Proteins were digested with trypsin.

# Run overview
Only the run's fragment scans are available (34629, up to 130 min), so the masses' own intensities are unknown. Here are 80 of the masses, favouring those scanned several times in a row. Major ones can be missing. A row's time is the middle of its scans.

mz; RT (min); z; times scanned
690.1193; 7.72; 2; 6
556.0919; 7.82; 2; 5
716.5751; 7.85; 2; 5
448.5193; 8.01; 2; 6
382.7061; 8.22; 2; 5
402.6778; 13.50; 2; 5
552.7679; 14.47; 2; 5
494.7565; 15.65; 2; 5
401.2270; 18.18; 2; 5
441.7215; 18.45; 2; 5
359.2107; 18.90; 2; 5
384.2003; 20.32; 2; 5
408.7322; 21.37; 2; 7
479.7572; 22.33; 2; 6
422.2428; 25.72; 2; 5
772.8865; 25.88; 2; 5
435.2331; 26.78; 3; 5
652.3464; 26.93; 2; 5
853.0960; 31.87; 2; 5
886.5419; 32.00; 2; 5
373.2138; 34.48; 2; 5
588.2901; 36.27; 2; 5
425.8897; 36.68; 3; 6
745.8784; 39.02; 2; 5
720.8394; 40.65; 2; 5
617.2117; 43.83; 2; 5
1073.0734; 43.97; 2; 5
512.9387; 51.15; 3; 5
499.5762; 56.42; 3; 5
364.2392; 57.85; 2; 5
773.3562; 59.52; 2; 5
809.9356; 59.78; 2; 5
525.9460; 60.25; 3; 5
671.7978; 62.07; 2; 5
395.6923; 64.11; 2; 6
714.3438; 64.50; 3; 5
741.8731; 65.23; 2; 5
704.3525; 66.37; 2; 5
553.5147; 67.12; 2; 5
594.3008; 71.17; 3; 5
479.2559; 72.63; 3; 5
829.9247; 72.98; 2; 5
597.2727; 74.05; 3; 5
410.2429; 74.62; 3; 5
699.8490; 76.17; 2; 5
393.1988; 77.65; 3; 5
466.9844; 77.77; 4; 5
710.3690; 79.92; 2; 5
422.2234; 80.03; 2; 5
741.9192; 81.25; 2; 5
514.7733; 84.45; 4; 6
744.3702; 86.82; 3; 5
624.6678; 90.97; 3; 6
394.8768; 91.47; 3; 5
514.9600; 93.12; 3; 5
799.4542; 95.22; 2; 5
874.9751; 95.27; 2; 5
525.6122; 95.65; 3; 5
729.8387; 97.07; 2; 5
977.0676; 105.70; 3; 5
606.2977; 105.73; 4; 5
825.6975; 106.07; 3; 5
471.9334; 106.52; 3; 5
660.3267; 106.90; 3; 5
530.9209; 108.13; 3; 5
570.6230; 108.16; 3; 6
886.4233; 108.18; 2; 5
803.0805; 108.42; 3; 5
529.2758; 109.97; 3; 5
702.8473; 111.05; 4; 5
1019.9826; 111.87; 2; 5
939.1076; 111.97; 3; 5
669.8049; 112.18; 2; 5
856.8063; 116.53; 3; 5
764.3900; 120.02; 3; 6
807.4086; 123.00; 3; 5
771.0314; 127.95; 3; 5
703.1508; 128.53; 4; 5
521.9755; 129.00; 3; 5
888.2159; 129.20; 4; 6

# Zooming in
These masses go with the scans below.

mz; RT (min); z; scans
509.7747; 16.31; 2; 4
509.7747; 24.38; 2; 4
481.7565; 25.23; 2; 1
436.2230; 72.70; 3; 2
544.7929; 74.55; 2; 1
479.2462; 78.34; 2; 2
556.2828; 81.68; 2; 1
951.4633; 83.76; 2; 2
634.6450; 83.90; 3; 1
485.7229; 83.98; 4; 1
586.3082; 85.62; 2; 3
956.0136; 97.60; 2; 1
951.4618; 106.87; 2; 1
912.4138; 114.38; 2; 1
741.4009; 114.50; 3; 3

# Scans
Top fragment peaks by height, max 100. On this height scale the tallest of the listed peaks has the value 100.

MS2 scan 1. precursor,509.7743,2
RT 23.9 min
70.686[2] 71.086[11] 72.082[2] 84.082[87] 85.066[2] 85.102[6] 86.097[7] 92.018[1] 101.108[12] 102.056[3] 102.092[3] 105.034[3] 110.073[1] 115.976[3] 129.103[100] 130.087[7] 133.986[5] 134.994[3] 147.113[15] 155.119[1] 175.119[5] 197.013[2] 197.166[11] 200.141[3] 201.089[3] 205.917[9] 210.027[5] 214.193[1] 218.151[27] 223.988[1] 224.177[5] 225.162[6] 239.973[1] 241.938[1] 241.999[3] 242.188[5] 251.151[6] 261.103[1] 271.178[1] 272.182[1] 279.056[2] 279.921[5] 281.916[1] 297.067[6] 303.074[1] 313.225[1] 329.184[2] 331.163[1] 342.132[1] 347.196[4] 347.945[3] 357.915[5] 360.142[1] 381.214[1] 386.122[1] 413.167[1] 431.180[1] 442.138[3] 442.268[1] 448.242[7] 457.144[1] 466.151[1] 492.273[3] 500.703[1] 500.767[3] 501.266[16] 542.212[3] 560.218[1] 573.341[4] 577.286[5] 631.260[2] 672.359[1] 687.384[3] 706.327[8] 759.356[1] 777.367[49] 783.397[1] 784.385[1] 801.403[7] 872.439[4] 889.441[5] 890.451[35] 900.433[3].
Matches:
- KLAEETEAK (confidence 99%)
Identified fragments:
ion	m/z
immonium K-NH3	84.082
immonium L/I	86.097
a1	101.108
immonium E	102.056
y1-H2O	129.103
y1-NH3	130.087
y1	147.113
y2-H2O	200.141
a2	214.193
y2	218.151
b2-H2O	224.177
b2-NH3	225.162
b2	242.188
b3	313.225
y3-H2O	329.184
internal EET-H2O	342.132
y3	347.196
internal EET	360.142
internal AEET	431.180
b4	442.268
y4	448.242
parent-H2O^2+	500.767
parent-NH3^2+	501.266
y5	577.286
b6	672.359
y6	706.327
y7-H2O	759.356
y7	777.367
b7-H2O	783.397
b7	801.403
b8	872.439
y8	890.451

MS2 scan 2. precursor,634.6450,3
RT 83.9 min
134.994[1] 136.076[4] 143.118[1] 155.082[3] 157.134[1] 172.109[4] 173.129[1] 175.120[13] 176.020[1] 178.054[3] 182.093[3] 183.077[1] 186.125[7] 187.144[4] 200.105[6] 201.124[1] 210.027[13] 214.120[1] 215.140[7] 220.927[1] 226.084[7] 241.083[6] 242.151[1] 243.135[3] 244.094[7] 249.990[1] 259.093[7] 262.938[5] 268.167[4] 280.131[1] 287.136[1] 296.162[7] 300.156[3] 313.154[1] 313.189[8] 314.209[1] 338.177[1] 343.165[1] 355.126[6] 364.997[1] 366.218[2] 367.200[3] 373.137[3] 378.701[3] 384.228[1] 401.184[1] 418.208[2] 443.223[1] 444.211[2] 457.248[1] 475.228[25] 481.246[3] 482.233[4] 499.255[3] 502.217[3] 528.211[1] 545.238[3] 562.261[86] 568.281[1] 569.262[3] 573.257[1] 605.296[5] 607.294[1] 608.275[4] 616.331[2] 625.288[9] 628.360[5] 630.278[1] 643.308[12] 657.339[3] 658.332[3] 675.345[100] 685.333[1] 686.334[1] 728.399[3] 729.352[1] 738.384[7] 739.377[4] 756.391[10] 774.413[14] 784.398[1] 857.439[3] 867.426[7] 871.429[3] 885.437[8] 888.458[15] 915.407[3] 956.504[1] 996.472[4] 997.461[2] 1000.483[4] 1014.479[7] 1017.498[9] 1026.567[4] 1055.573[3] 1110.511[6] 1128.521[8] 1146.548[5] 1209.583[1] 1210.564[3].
Matches:
- QAIADSGLEENVISGNER (confidence 99%)
Identified fragments:
ion	m/z
a2	172.109
internal IS-CO	173.129
y1	175.120
b2-H2O	182.093
b2-NH3	183.077
internal NV-CO	186.125
b2	200.105
internal IS	201.124
internal NV	214.120
internal EN-H2O	226.084
internal EE-H2O	241.083
internal LE	243.135
internal EN	244.094
internal EE	259.093
y2-NH3	287.136
b3-NH3	296.162
internal IAD	300.156
b3	313.189
y6^2+	338.177
internal ENV	343.165
internal EEN-H2O	355.126
b4-H2O	366.218
b4-NH3	367.200
internal EEN	373.137
y7-H2O^2+	378.701
b4	384.228
y3-NH3	401.184
y3	418.208
y4	475.228
b5-H2O	481.246
b5-NH3	482.233
b5	499.255
y5-NH3	545.238
y5	562.261
b6-H2O	568.281
b6-NH3	569.262
b7	643.308
y6-H2O	657.339
y6	675.345
a8	728.399
b8-H2O	738.384
b8	756.391
y7	774.413
a9	857.439
b9-H2O	867.426
y8-NH3	871.429
b9	885.437
y8	888.458
b10-H2O	996.472
b10-NH3	997.461
y9-NH3	1000.483
b10	1014.479
y9	1017.498
b11-H2O	1110.511
b11	1128.521
y10	1146.548
b12-H2O	1209.583
b12-NH3	1210.564
Further peaks fit a co-eluting peptide: TLVVNDPAWVR/2 at m/z 635.35, with b2 215.140, b3 314.209, y5 628.360, y8 956.504, y9 1055.573

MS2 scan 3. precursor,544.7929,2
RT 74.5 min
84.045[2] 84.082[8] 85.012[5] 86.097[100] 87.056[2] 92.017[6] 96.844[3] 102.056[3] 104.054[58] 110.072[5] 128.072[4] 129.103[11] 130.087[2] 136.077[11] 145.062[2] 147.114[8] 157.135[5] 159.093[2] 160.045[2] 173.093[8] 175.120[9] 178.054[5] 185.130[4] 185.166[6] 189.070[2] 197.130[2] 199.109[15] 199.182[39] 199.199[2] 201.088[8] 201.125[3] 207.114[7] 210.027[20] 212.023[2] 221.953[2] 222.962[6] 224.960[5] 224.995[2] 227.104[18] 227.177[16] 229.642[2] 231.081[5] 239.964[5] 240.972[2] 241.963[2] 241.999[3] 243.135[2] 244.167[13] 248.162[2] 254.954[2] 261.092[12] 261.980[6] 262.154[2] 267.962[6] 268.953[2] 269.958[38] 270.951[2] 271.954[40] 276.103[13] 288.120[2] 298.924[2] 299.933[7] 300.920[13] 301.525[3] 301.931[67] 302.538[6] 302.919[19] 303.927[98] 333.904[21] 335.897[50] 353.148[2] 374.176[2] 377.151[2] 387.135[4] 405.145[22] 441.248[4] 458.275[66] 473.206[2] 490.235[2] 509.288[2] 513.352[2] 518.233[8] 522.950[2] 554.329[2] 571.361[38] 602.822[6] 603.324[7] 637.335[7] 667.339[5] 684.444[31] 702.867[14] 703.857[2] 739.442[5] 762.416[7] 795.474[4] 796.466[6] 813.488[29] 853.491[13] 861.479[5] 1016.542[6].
Matches:
- SGMEIIPVSR (confidence 99%)
Identified fragments:
ion	m/z
immonium E-H2O	84.045
immonium L/I	86.097
immonium E	102.056
immonium M	104.054
b2	145.062
y1	175.120
y2	262.154
b3	276.103
internal MEI	374.176
a4	377.151
b4-H2O	387.135
b4	405.145
y4-NH3	441.248
y4	458.275
a5	490.235
b5	518.233
y5-NH3	554.329
y5	571.361
y6	684.444
y7-H2O	795.474
y7-NH3	796.466
y7	813.488

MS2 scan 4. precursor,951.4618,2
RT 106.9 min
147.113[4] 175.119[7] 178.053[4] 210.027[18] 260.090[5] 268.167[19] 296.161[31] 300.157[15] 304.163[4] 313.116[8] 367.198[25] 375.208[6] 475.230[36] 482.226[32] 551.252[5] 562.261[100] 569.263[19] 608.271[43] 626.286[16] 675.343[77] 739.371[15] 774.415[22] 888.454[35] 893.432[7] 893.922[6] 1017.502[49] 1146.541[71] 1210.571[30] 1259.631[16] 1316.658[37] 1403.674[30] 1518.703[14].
Same neutral mass as scan 2, at another charge, but 23 min later. Shared peaks include scan 2's y1, y4, y5, y6, y7, y8, y9 and y10.
Matches:
- QAIADSGLEENVISGNER (confidence 99%)
Identified fragments:
ion	m/z
y1	175.119
internal DSG	260.090
b3-NH3	296.161
internal IAD	300.157
y2	304.163
b4-NH3	367.198
y4	475.230
b5-NH3	482.226
y5	562.261
b6-NH3	569.263
b7-NH3	626.286
y6	675.343
b8-NH3	739.371
y7	774.415
y8	888.454
y9	1017.502
y10	1146.541
b12-NH3	1210.571
y11	1259.631
y12	1316.658
y13	1403.674
y14	1518.703

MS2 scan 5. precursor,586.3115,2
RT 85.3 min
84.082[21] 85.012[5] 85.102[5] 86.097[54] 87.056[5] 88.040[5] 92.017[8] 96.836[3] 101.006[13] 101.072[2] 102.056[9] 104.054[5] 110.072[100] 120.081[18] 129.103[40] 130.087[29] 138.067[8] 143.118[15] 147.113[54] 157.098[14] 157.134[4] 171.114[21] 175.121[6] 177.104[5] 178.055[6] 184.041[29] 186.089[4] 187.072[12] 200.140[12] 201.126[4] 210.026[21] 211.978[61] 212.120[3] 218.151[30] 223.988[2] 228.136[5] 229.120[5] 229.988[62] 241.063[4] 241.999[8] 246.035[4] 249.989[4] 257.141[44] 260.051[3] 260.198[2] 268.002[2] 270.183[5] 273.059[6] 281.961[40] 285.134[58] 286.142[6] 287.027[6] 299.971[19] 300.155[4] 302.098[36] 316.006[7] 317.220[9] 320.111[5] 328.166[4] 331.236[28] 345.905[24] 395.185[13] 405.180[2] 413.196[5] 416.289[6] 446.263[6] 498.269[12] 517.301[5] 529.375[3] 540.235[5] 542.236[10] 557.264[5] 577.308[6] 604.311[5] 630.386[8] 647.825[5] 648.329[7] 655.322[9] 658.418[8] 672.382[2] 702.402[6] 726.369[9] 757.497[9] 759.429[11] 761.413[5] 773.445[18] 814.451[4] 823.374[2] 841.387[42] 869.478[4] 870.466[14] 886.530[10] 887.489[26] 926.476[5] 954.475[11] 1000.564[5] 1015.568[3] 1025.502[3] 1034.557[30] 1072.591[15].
Matches:
- HFQELADLAK (confidence 99%)
Identified fragments:
ion	m/z
immonium K-NH3	84.082
immonium L/I	86.097
immonium D	88.040
immonium Q	101.072
immonium E	102.056
immonium H	110.072
immonium F	120.081
y1-H2O	129.103
y1-NH3	130.087
y1	147.113
internal AD	187.072
y2-H2O	200.140
y2-NH3	201.126
y2	218.151
internal DL	229.120
a2	257.141
b2	285.134
internal LAD	300.155
b5^2+	328.166
y3	331.236
b3-H2O	395.185
internal FQE	405.180
b3	413.196
y4	446.263
y5	517.301
b4	542.236
parent-H2O^2+	577.308
y6	630.386
b5	655.322
y7	759.429
b7-H2O	823.374
b7	841.387
y8-H2O	869.478
y8-NH3	870.466
y8	887.489
a8	926.476
b8	954.475
b9	1025.502
y9	1034.557

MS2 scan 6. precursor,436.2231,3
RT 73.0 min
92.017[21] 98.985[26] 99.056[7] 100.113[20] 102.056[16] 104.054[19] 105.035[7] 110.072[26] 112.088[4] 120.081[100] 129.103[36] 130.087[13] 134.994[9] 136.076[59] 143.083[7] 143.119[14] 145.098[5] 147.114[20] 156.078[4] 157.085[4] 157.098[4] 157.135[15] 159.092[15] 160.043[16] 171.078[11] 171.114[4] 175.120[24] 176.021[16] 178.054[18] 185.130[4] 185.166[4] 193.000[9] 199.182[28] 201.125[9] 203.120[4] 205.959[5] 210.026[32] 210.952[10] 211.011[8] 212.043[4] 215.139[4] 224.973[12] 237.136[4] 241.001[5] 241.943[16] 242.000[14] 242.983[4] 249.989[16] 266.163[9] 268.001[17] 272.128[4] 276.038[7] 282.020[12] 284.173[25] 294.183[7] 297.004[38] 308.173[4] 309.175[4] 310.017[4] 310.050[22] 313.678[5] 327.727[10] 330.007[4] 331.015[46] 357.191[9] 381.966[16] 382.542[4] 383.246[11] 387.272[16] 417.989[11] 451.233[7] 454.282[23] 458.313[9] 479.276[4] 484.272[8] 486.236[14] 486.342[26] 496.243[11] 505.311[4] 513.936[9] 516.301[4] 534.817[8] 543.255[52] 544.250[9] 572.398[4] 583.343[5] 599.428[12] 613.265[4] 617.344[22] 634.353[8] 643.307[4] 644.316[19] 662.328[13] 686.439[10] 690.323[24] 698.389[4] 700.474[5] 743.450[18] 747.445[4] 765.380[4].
Matches:
- REAEGFYAVHK (confidence 99%)
Identified fragments:
ion	m/z
immonium E	102.056
immonium H	110.072
immonium R-NH3	112.088
immonium F	120.081
y1-H2O	129.103
y1-NH3	130.087
immonium Y	136.076
y1	147.114
y2-H2O	266.163
b5^2+	272.128
y2	284.173
internal AVH	308.173
y5^2+	309.175
b3	357.191
y3	383.246
y4	454.282
b4	486.236
b5	543.255
y5	617.344
a6	662.328
b6	690.323

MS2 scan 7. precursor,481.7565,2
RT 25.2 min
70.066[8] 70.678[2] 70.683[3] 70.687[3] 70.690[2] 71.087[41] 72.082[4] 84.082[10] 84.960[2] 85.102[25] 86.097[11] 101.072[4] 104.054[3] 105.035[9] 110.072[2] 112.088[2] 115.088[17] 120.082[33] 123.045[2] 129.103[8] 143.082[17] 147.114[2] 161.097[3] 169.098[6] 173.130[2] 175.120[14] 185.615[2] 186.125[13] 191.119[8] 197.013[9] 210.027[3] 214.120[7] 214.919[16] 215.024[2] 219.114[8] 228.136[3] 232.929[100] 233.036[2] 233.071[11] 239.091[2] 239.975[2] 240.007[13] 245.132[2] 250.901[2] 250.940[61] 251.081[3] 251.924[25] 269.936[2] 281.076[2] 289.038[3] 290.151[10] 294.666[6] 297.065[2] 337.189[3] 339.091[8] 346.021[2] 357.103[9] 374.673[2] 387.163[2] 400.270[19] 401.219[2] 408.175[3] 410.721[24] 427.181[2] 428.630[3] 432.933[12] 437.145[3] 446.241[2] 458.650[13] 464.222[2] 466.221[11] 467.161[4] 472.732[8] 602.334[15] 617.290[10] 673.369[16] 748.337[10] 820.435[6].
Matches:
- AAFASDPKR (confidence 99%)
Identified fragments:
ion	m/z
immonium P	70.066
immonium K-NH3	84.082
immonium R-NH3	112.088
a2	115.088
immonium F	120.082
b2	143.082
y1	175.120
b3	290.151
y6^2+	337.189
y3	400.270
y7^2+	410.721
y8^2+	446.241
y5	602.334
y6	673.369
y7	820.435
Further peaks fit a co-eluting peptide: AAAMSEPER/2 at m/z 481.22, with b3 214.120, y3 401.219, y5 617.290, y6 748.337

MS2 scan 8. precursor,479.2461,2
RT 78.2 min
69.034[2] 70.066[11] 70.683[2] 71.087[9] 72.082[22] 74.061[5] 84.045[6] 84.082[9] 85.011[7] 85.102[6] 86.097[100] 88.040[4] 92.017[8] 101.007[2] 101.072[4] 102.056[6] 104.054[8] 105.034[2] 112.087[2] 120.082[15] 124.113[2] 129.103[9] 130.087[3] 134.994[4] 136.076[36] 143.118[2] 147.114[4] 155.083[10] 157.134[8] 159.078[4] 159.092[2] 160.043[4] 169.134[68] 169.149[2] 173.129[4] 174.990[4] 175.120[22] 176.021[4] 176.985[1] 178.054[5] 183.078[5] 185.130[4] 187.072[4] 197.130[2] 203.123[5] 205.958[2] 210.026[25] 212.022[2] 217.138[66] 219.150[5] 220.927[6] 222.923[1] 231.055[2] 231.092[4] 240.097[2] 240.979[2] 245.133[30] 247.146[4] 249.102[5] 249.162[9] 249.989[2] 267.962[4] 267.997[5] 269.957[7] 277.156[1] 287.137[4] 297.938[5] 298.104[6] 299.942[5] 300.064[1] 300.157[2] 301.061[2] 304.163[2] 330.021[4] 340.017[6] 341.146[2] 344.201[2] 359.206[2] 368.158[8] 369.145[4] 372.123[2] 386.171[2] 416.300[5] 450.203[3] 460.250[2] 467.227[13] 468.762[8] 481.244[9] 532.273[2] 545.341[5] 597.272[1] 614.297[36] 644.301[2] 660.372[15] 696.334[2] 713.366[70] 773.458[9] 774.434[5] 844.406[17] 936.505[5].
Matches:
- LMVFYER (confidence 99%)
Identified fragments:
ion	m/z
immonium V	72.082
immonium E-H2O	84.045
immonium L/I	86.097
immonium E	102.056
immonium M	104.054
immonium R-NH3	112.087
immonium F	120.082
immonium Y	136.076
y1	175.120
a2	217.138
internal VF-CO	219.150
b2	245.133
internal VF	247.146
y2-NH3	287.137
y2	304.163
b3	344.201
y3-NH3	450.203
y3	467.227
y4-NH3	597.272
y4	614.297
y5-NH3	696.334
y5	713.366
y6	844.406

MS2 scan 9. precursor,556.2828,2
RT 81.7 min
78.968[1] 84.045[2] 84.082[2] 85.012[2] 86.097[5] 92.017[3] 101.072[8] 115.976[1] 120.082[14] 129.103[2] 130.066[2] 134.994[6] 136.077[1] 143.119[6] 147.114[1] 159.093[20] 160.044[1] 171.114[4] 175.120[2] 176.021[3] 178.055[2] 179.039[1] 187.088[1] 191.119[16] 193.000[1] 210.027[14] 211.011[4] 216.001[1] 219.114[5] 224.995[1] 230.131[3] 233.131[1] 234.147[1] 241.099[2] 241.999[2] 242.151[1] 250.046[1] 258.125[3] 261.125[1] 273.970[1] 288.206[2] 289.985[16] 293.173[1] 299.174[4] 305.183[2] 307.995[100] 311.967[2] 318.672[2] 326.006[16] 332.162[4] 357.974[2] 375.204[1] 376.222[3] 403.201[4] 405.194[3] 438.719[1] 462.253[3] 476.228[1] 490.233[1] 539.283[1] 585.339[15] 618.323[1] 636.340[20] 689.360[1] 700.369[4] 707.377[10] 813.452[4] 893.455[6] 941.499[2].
Matches:
- AFWAPYAASK (confidence 99%)
Identified fragments:
ion	m/z
immonium K-NH3	84.082
immonium F	120.082
y1-H2O	129.103
immonium Y	136.077
y1	147.114
immonium W	159.093
a2	191.119
b2	219.114
y2	234.147
y3	305.183
y6^2+	318.672
internal APY	332.162
y4	376.222
internal APYA	403.201
b3	405.194
y8-NH3^2+	438.719
b4	476.228
internal PYAAS	490.233
y5	539.283
y6-H2O	618.323
y6	636.340
y7-H2O	689.360
y7	707.377
y8	893.455

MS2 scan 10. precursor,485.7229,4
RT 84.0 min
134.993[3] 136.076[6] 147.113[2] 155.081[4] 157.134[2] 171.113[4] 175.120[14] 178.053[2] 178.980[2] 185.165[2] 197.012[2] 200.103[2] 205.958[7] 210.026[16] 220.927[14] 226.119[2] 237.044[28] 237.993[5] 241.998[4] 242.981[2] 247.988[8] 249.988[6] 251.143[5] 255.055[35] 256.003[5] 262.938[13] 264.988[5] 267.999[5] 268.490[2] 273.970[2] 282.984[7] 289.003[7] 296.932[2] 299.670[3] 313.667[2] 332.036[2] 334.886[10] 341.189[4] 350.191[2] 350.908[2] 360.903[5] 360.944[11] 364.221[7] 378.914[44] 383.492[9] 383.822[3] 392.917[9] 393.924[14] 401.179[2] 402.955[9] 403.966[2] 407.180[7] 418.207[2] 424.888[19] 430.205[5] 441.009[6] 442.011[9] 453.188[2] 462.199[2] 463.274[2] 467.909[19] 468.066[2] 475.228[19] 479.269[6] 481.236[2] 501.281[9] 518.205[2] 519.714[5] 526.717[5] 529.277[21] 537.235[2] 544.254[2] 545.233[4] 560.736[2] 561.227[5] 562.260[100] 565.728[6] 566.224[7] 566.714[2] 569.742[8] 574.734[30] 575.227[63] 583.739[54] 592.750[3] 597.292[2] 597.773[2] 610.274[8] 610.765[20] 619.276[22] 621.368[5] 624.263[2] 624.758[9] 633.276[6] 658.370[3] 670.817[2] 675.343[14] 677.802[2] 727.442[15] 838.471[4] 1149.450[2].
Matches:
- QAIADSGLEENVISGNER with a calcium ion in place of two protons (+37.947 Da) (unlocalised) (confidence 40%)
Identified fragments:
ion	m/z
y1	175.120
b2	200.103
y3-NH3	401.179
y3	418.207
y4	475.228
y5-H2O	544.254
y5-NH3	545.233
y5	562.260
y10-H2O^2+	583.739
y10^2+	592.750
y6	675.343
y12^2+	677.802
b11-NH3	1149.450

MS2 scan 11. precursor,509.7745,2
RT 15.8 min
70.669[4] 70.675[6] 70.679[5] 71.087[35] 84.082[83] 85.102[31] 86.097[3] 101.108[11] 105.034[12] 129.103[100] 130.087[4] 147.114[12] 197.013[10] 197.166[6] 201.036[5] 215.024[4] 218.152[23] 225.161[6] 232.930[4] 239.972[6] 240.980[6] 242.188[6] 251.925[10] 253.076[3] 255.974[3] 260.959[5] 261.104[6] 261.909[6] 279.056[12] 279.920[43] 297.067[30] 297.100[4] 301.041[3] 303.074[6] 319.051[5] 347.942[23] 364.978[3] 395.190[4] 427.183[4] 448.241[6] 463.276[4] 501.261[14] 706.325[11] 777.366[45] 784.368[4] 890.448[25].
The same precursor as scan 1, but 8 min earlier. Shared peaks include that scan's b2, y1, y2, y4, y6, y7 and y8.
Matches:
- KLAEETEAK (confidence 99%)
Identified fragments:
ion	m/z
immonium K-NH3	84.082
immonium L/I	86.097
a1	101.108
y1-H2O	129.103
y1-NH3	130.087
y1	147.114
y2	218.152
b2-NH3	225.161
b2	242.188
y4	448.241
parent-NH3^2+	501.261
y6	706.325
y7	777.366
b7-NH3	784.368
y8	890.448

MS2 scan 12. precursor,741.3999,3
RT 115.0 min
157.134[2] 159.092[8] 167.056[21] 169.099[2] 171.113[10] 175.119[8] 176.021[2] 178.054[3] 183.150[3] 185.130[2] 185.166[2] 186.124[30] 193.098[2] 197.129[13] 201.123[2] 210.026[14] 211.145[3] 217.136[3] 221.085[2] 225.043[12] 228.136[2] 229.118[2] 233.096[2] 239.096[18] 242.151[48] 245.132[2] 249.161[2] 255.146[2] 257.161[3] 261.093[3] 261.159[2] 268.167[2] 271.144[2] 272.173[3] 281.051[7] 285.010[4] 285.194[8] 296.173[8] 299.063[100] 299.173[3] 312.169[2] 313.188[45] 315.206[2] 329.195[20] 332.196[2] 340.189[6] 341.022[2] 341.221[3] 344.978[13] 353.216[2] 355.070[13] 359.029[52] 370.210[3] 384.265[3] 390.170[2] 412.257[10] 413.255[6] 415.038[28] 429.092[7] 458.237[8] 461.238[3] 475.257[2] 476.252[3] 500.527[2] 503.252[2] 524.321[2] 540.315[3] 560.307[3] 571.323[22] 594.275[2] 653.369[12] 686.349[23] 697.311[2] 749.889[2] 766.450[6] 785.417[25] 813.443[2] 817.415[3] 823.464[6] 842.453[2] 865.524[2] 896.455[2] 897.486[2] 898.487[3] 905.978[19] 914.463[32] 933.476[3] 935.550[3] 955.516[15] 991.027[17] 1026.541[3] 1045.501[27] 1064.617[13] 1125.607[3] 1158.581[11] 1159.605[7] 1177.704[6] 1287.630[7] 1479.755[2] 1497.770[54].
Matches:
- AAVAVGAGKPLEIMEVDLEGPR (confidence 98%)
Identified fragments:
ion	m/z
internal AV	171.113
y1	175.119
internal PL-CO	183.150
internal GK	186.124
internal EV-CO	201.123
internal PL	211.145
internal IM-CO	217.136
internal AVG	228.136
internal EV	229.118
internal ME-CO	233.096
b3	242.151
internal IM	245.132
y2-NH3	255.146
internal AGK	257.161
internal ME	261.093
y2	272.173
a4	285.194
internal AVGA	299.173
y3-NH3	312.169
b4	313.188
y3	329.195
internal PLE	340.189
internal AVAV	341.221
a5	384.265
b5	412.257
y4	458.237
b7	540.315
y5	571.323
y6	686.349
y7	785.417
y14^2+	813.443
y8-H2O	896.455
y17^2+	905.978
y8	914.463
y18^2+	955.516
y19^2+	991.027
y9	1045.501
b12	1064.617
y10	1158.581
b13	1177.704
y11	1287.630
y13-H2O	1479.755
y13	1497.770

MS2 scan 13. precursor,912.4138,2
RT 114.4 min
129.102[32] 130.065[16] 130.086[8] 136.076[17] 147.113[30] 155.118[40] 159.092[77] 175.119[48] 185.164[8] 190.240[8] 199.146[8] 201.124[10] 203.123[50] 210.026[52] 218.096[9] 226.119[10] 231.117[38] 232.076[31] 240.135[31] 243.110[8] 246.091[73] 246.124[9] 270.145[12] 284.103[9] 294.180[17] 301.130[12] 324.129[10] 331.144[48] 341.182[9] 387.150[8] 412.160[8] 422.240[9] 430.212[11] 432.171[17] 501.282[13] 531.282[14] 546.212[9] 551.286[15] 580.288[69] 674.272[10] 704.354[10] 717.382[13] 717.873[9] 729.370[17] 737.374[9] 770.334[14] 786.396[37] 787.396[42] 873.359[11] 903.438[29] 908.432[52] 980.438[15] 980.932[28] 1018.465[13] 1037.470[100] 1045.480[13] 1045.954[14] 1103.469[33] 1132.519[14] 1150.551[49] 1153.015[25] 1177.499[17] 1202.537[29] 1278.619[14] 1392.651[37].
Matches:
- MNWNQIEGNWEQFK (confidence 99%)
Identified fragments:
ion	m/z
y1-H2O	129.102
y1-NH3	130.086
y1	147.113
immonium W	159.092
a2	218.096
b2	246.091
y2	294.180
y3	422.240
b3	432.171
b4	546.212
y4	551.286
b5	674.272
y5	737.374
b6-NH3	770.334
y7	908.432
y8	1037.470
y9	1150.551
y10	1278.619
y11	1392.651

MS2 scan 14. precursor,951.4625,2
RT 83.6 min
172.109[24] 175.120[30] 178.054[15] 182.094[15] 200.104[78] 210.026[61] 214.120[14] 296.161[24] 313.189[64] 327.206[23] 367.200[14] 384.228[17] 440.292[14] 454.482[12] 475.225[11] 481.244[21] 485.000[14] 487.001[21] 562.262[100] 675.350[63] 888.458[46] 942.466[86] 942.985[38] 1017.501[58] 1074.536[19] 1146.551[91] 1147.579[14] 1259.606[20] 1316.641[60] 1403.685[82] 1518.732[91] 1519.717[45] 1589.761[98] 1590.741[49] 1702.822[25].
Same precursor as scan 4, but 23 min earlier. Shared peaks include scan 4's y6, y8, y9, y10, y11, y12, y13 and y14.
Matches:
- QAIADSGLEENVISGNER (confidence 99%)
Identified fragments:
ion	m/z
a2	172.109
y1	175.120
b2-H2O	182.094
b2	200.104
internal NV	214.120
b3-NH3	296.161
b3	313.189
internal NVI	327.206
b4-NH3	367.200
b4	384.228
y4	475.225
b5-H2O	481.244
y5	562.262
y6	675.350
y8	888.458
parent-H2O^2+	942.466
y9	1017.501
y10	1146.551
y11	1259.606
y12	1316.641
y13	1403.685
y14	1518.732
y15	1589.761
y16	1702.822

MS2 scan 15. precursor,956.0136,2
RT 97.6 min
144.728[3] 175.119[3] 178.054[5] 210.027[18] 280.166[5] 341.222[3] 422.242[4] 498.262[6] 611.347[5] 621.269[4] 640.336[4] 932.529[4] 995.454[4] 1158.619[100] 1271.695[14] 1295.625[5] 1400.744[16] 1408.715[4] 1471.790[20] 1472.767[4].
Matches:
- AAPSIAELPEGAVVGSSSLR (confidence 90%)
Identified fragments:
ion	m/z
y1	175.119
b5-H2O	422.242
internal PSIAE	498.262
internal PSIAEL	611.347
b7	640.336
y10	932.529
y12	1158.619
y13	1271.695
y14	1400.744
y15	1471.790

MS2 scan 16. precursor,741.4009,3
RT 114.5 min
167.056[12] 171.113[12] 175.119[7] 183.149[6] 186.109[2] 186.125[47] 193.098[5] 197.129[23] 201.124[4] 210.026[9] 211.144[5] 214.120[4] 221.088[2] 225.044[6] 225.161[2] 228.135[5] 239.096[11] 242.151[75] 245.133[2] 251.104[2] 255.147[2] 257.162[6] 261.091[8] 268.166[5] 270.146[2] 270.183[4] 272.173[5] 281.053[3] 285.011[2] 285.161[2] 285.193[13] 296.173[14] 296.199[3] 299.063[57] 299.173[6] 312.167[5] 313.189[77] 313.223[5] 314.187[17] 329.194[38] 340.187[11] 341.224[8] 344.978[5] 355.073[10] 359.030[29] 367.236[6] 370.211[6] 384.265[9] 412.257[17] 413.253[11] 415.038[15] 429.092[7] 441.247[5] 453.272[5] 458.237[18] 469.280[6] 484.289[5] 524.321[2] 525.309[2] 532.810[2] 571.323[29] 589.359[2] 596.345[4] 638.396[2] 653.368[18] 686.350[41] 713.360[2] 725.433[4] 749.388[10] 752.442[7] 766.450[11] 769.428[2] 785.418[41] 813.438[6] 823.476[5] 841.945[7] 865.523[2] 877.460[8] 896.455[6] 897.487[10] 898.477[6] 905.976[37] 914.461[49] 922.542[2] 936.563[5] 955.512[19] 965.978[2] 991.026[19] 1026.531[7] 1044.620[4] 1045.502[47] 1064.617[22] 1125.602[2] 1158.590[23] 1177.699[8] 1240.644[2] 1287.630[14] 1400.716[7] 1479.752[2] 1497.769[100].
The same precursor as scan 12 and at about the same time. Shared peaks include scan 12's y9, y10, y11, y13, y14^2+, y17^2+, y18^2+ and y19^2+.
Matches:
- AAVAVGAGKPLEIMEVDLEGPR (confidence 98%)
Identified fragments:
ion	m/z
internal AV	171.113
y1	175.119
internal PL-CO	183.149
internal GK	186.125
internal PL	211.144
internal AVG	228.135
b3	242.151
internal IM	245.133
y2-NH3	255.147
internal AGK	257.162
internal ME	261.091
internal VAV	270.183
y2	272.173
a4	285.193
internal AVGA	299.173
y3-NH3	312.167
b4	313.189
y3	329.194
internal PLE	340.187
a5	384.265
b5	412.257
internal PLEI	453.272
y4	458.237
b6	469.280
b12^2+	532.810
y5	571.323
b13^2+	589.359
y6	686.350
internal PLEIME	713.360
b9	725.433
y13^2+	749.388
y7	785.418
y14^2+	813.438
y15^2+	841.945
y16^2+	877.460
y8-H2O	896.455
y17^2+	905.976
y8	914.461
y18^2+	955.512
y19^2+	991.026
y9	1045.502
b12	1064.617
y10	1158.590
b13	1177.699
y11	1287.630
y12	1400.716
y13-H2O	1479.752
y13	1497.769

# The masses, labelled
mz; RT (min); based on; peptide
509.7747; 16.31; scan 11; KLAEETEAK
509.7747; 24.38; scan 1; KLAEETEAK
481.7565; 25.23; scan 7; AAFASDPKR
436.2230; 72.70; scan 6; REAEGFYAVHK
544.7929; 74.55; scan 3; SGMEIIPVSR
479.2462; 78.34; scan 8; LMVFYER
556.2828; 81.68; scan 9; AFWAPYAASK
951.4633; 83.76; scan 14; QAIADSGLEENVISGNER
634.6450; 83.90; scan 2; QAIADSGLEENVISGNER
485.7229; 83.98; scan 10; QAIADSGLEENVISGNER + a calcium ion in place of two protons (+37.947 Da) (site open) (only a guess)
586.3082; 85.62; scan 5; HFQELADLAK
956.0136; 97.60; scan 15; AAPSIAELPEGAVVGSSSLR
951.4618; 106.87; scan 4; QAIADSGLEENVISGNER
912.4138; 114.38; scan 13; MNWNQIEGNWEQFK
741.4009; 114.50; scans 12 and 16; AAVAVGAGKPLEIMEVDLEGPR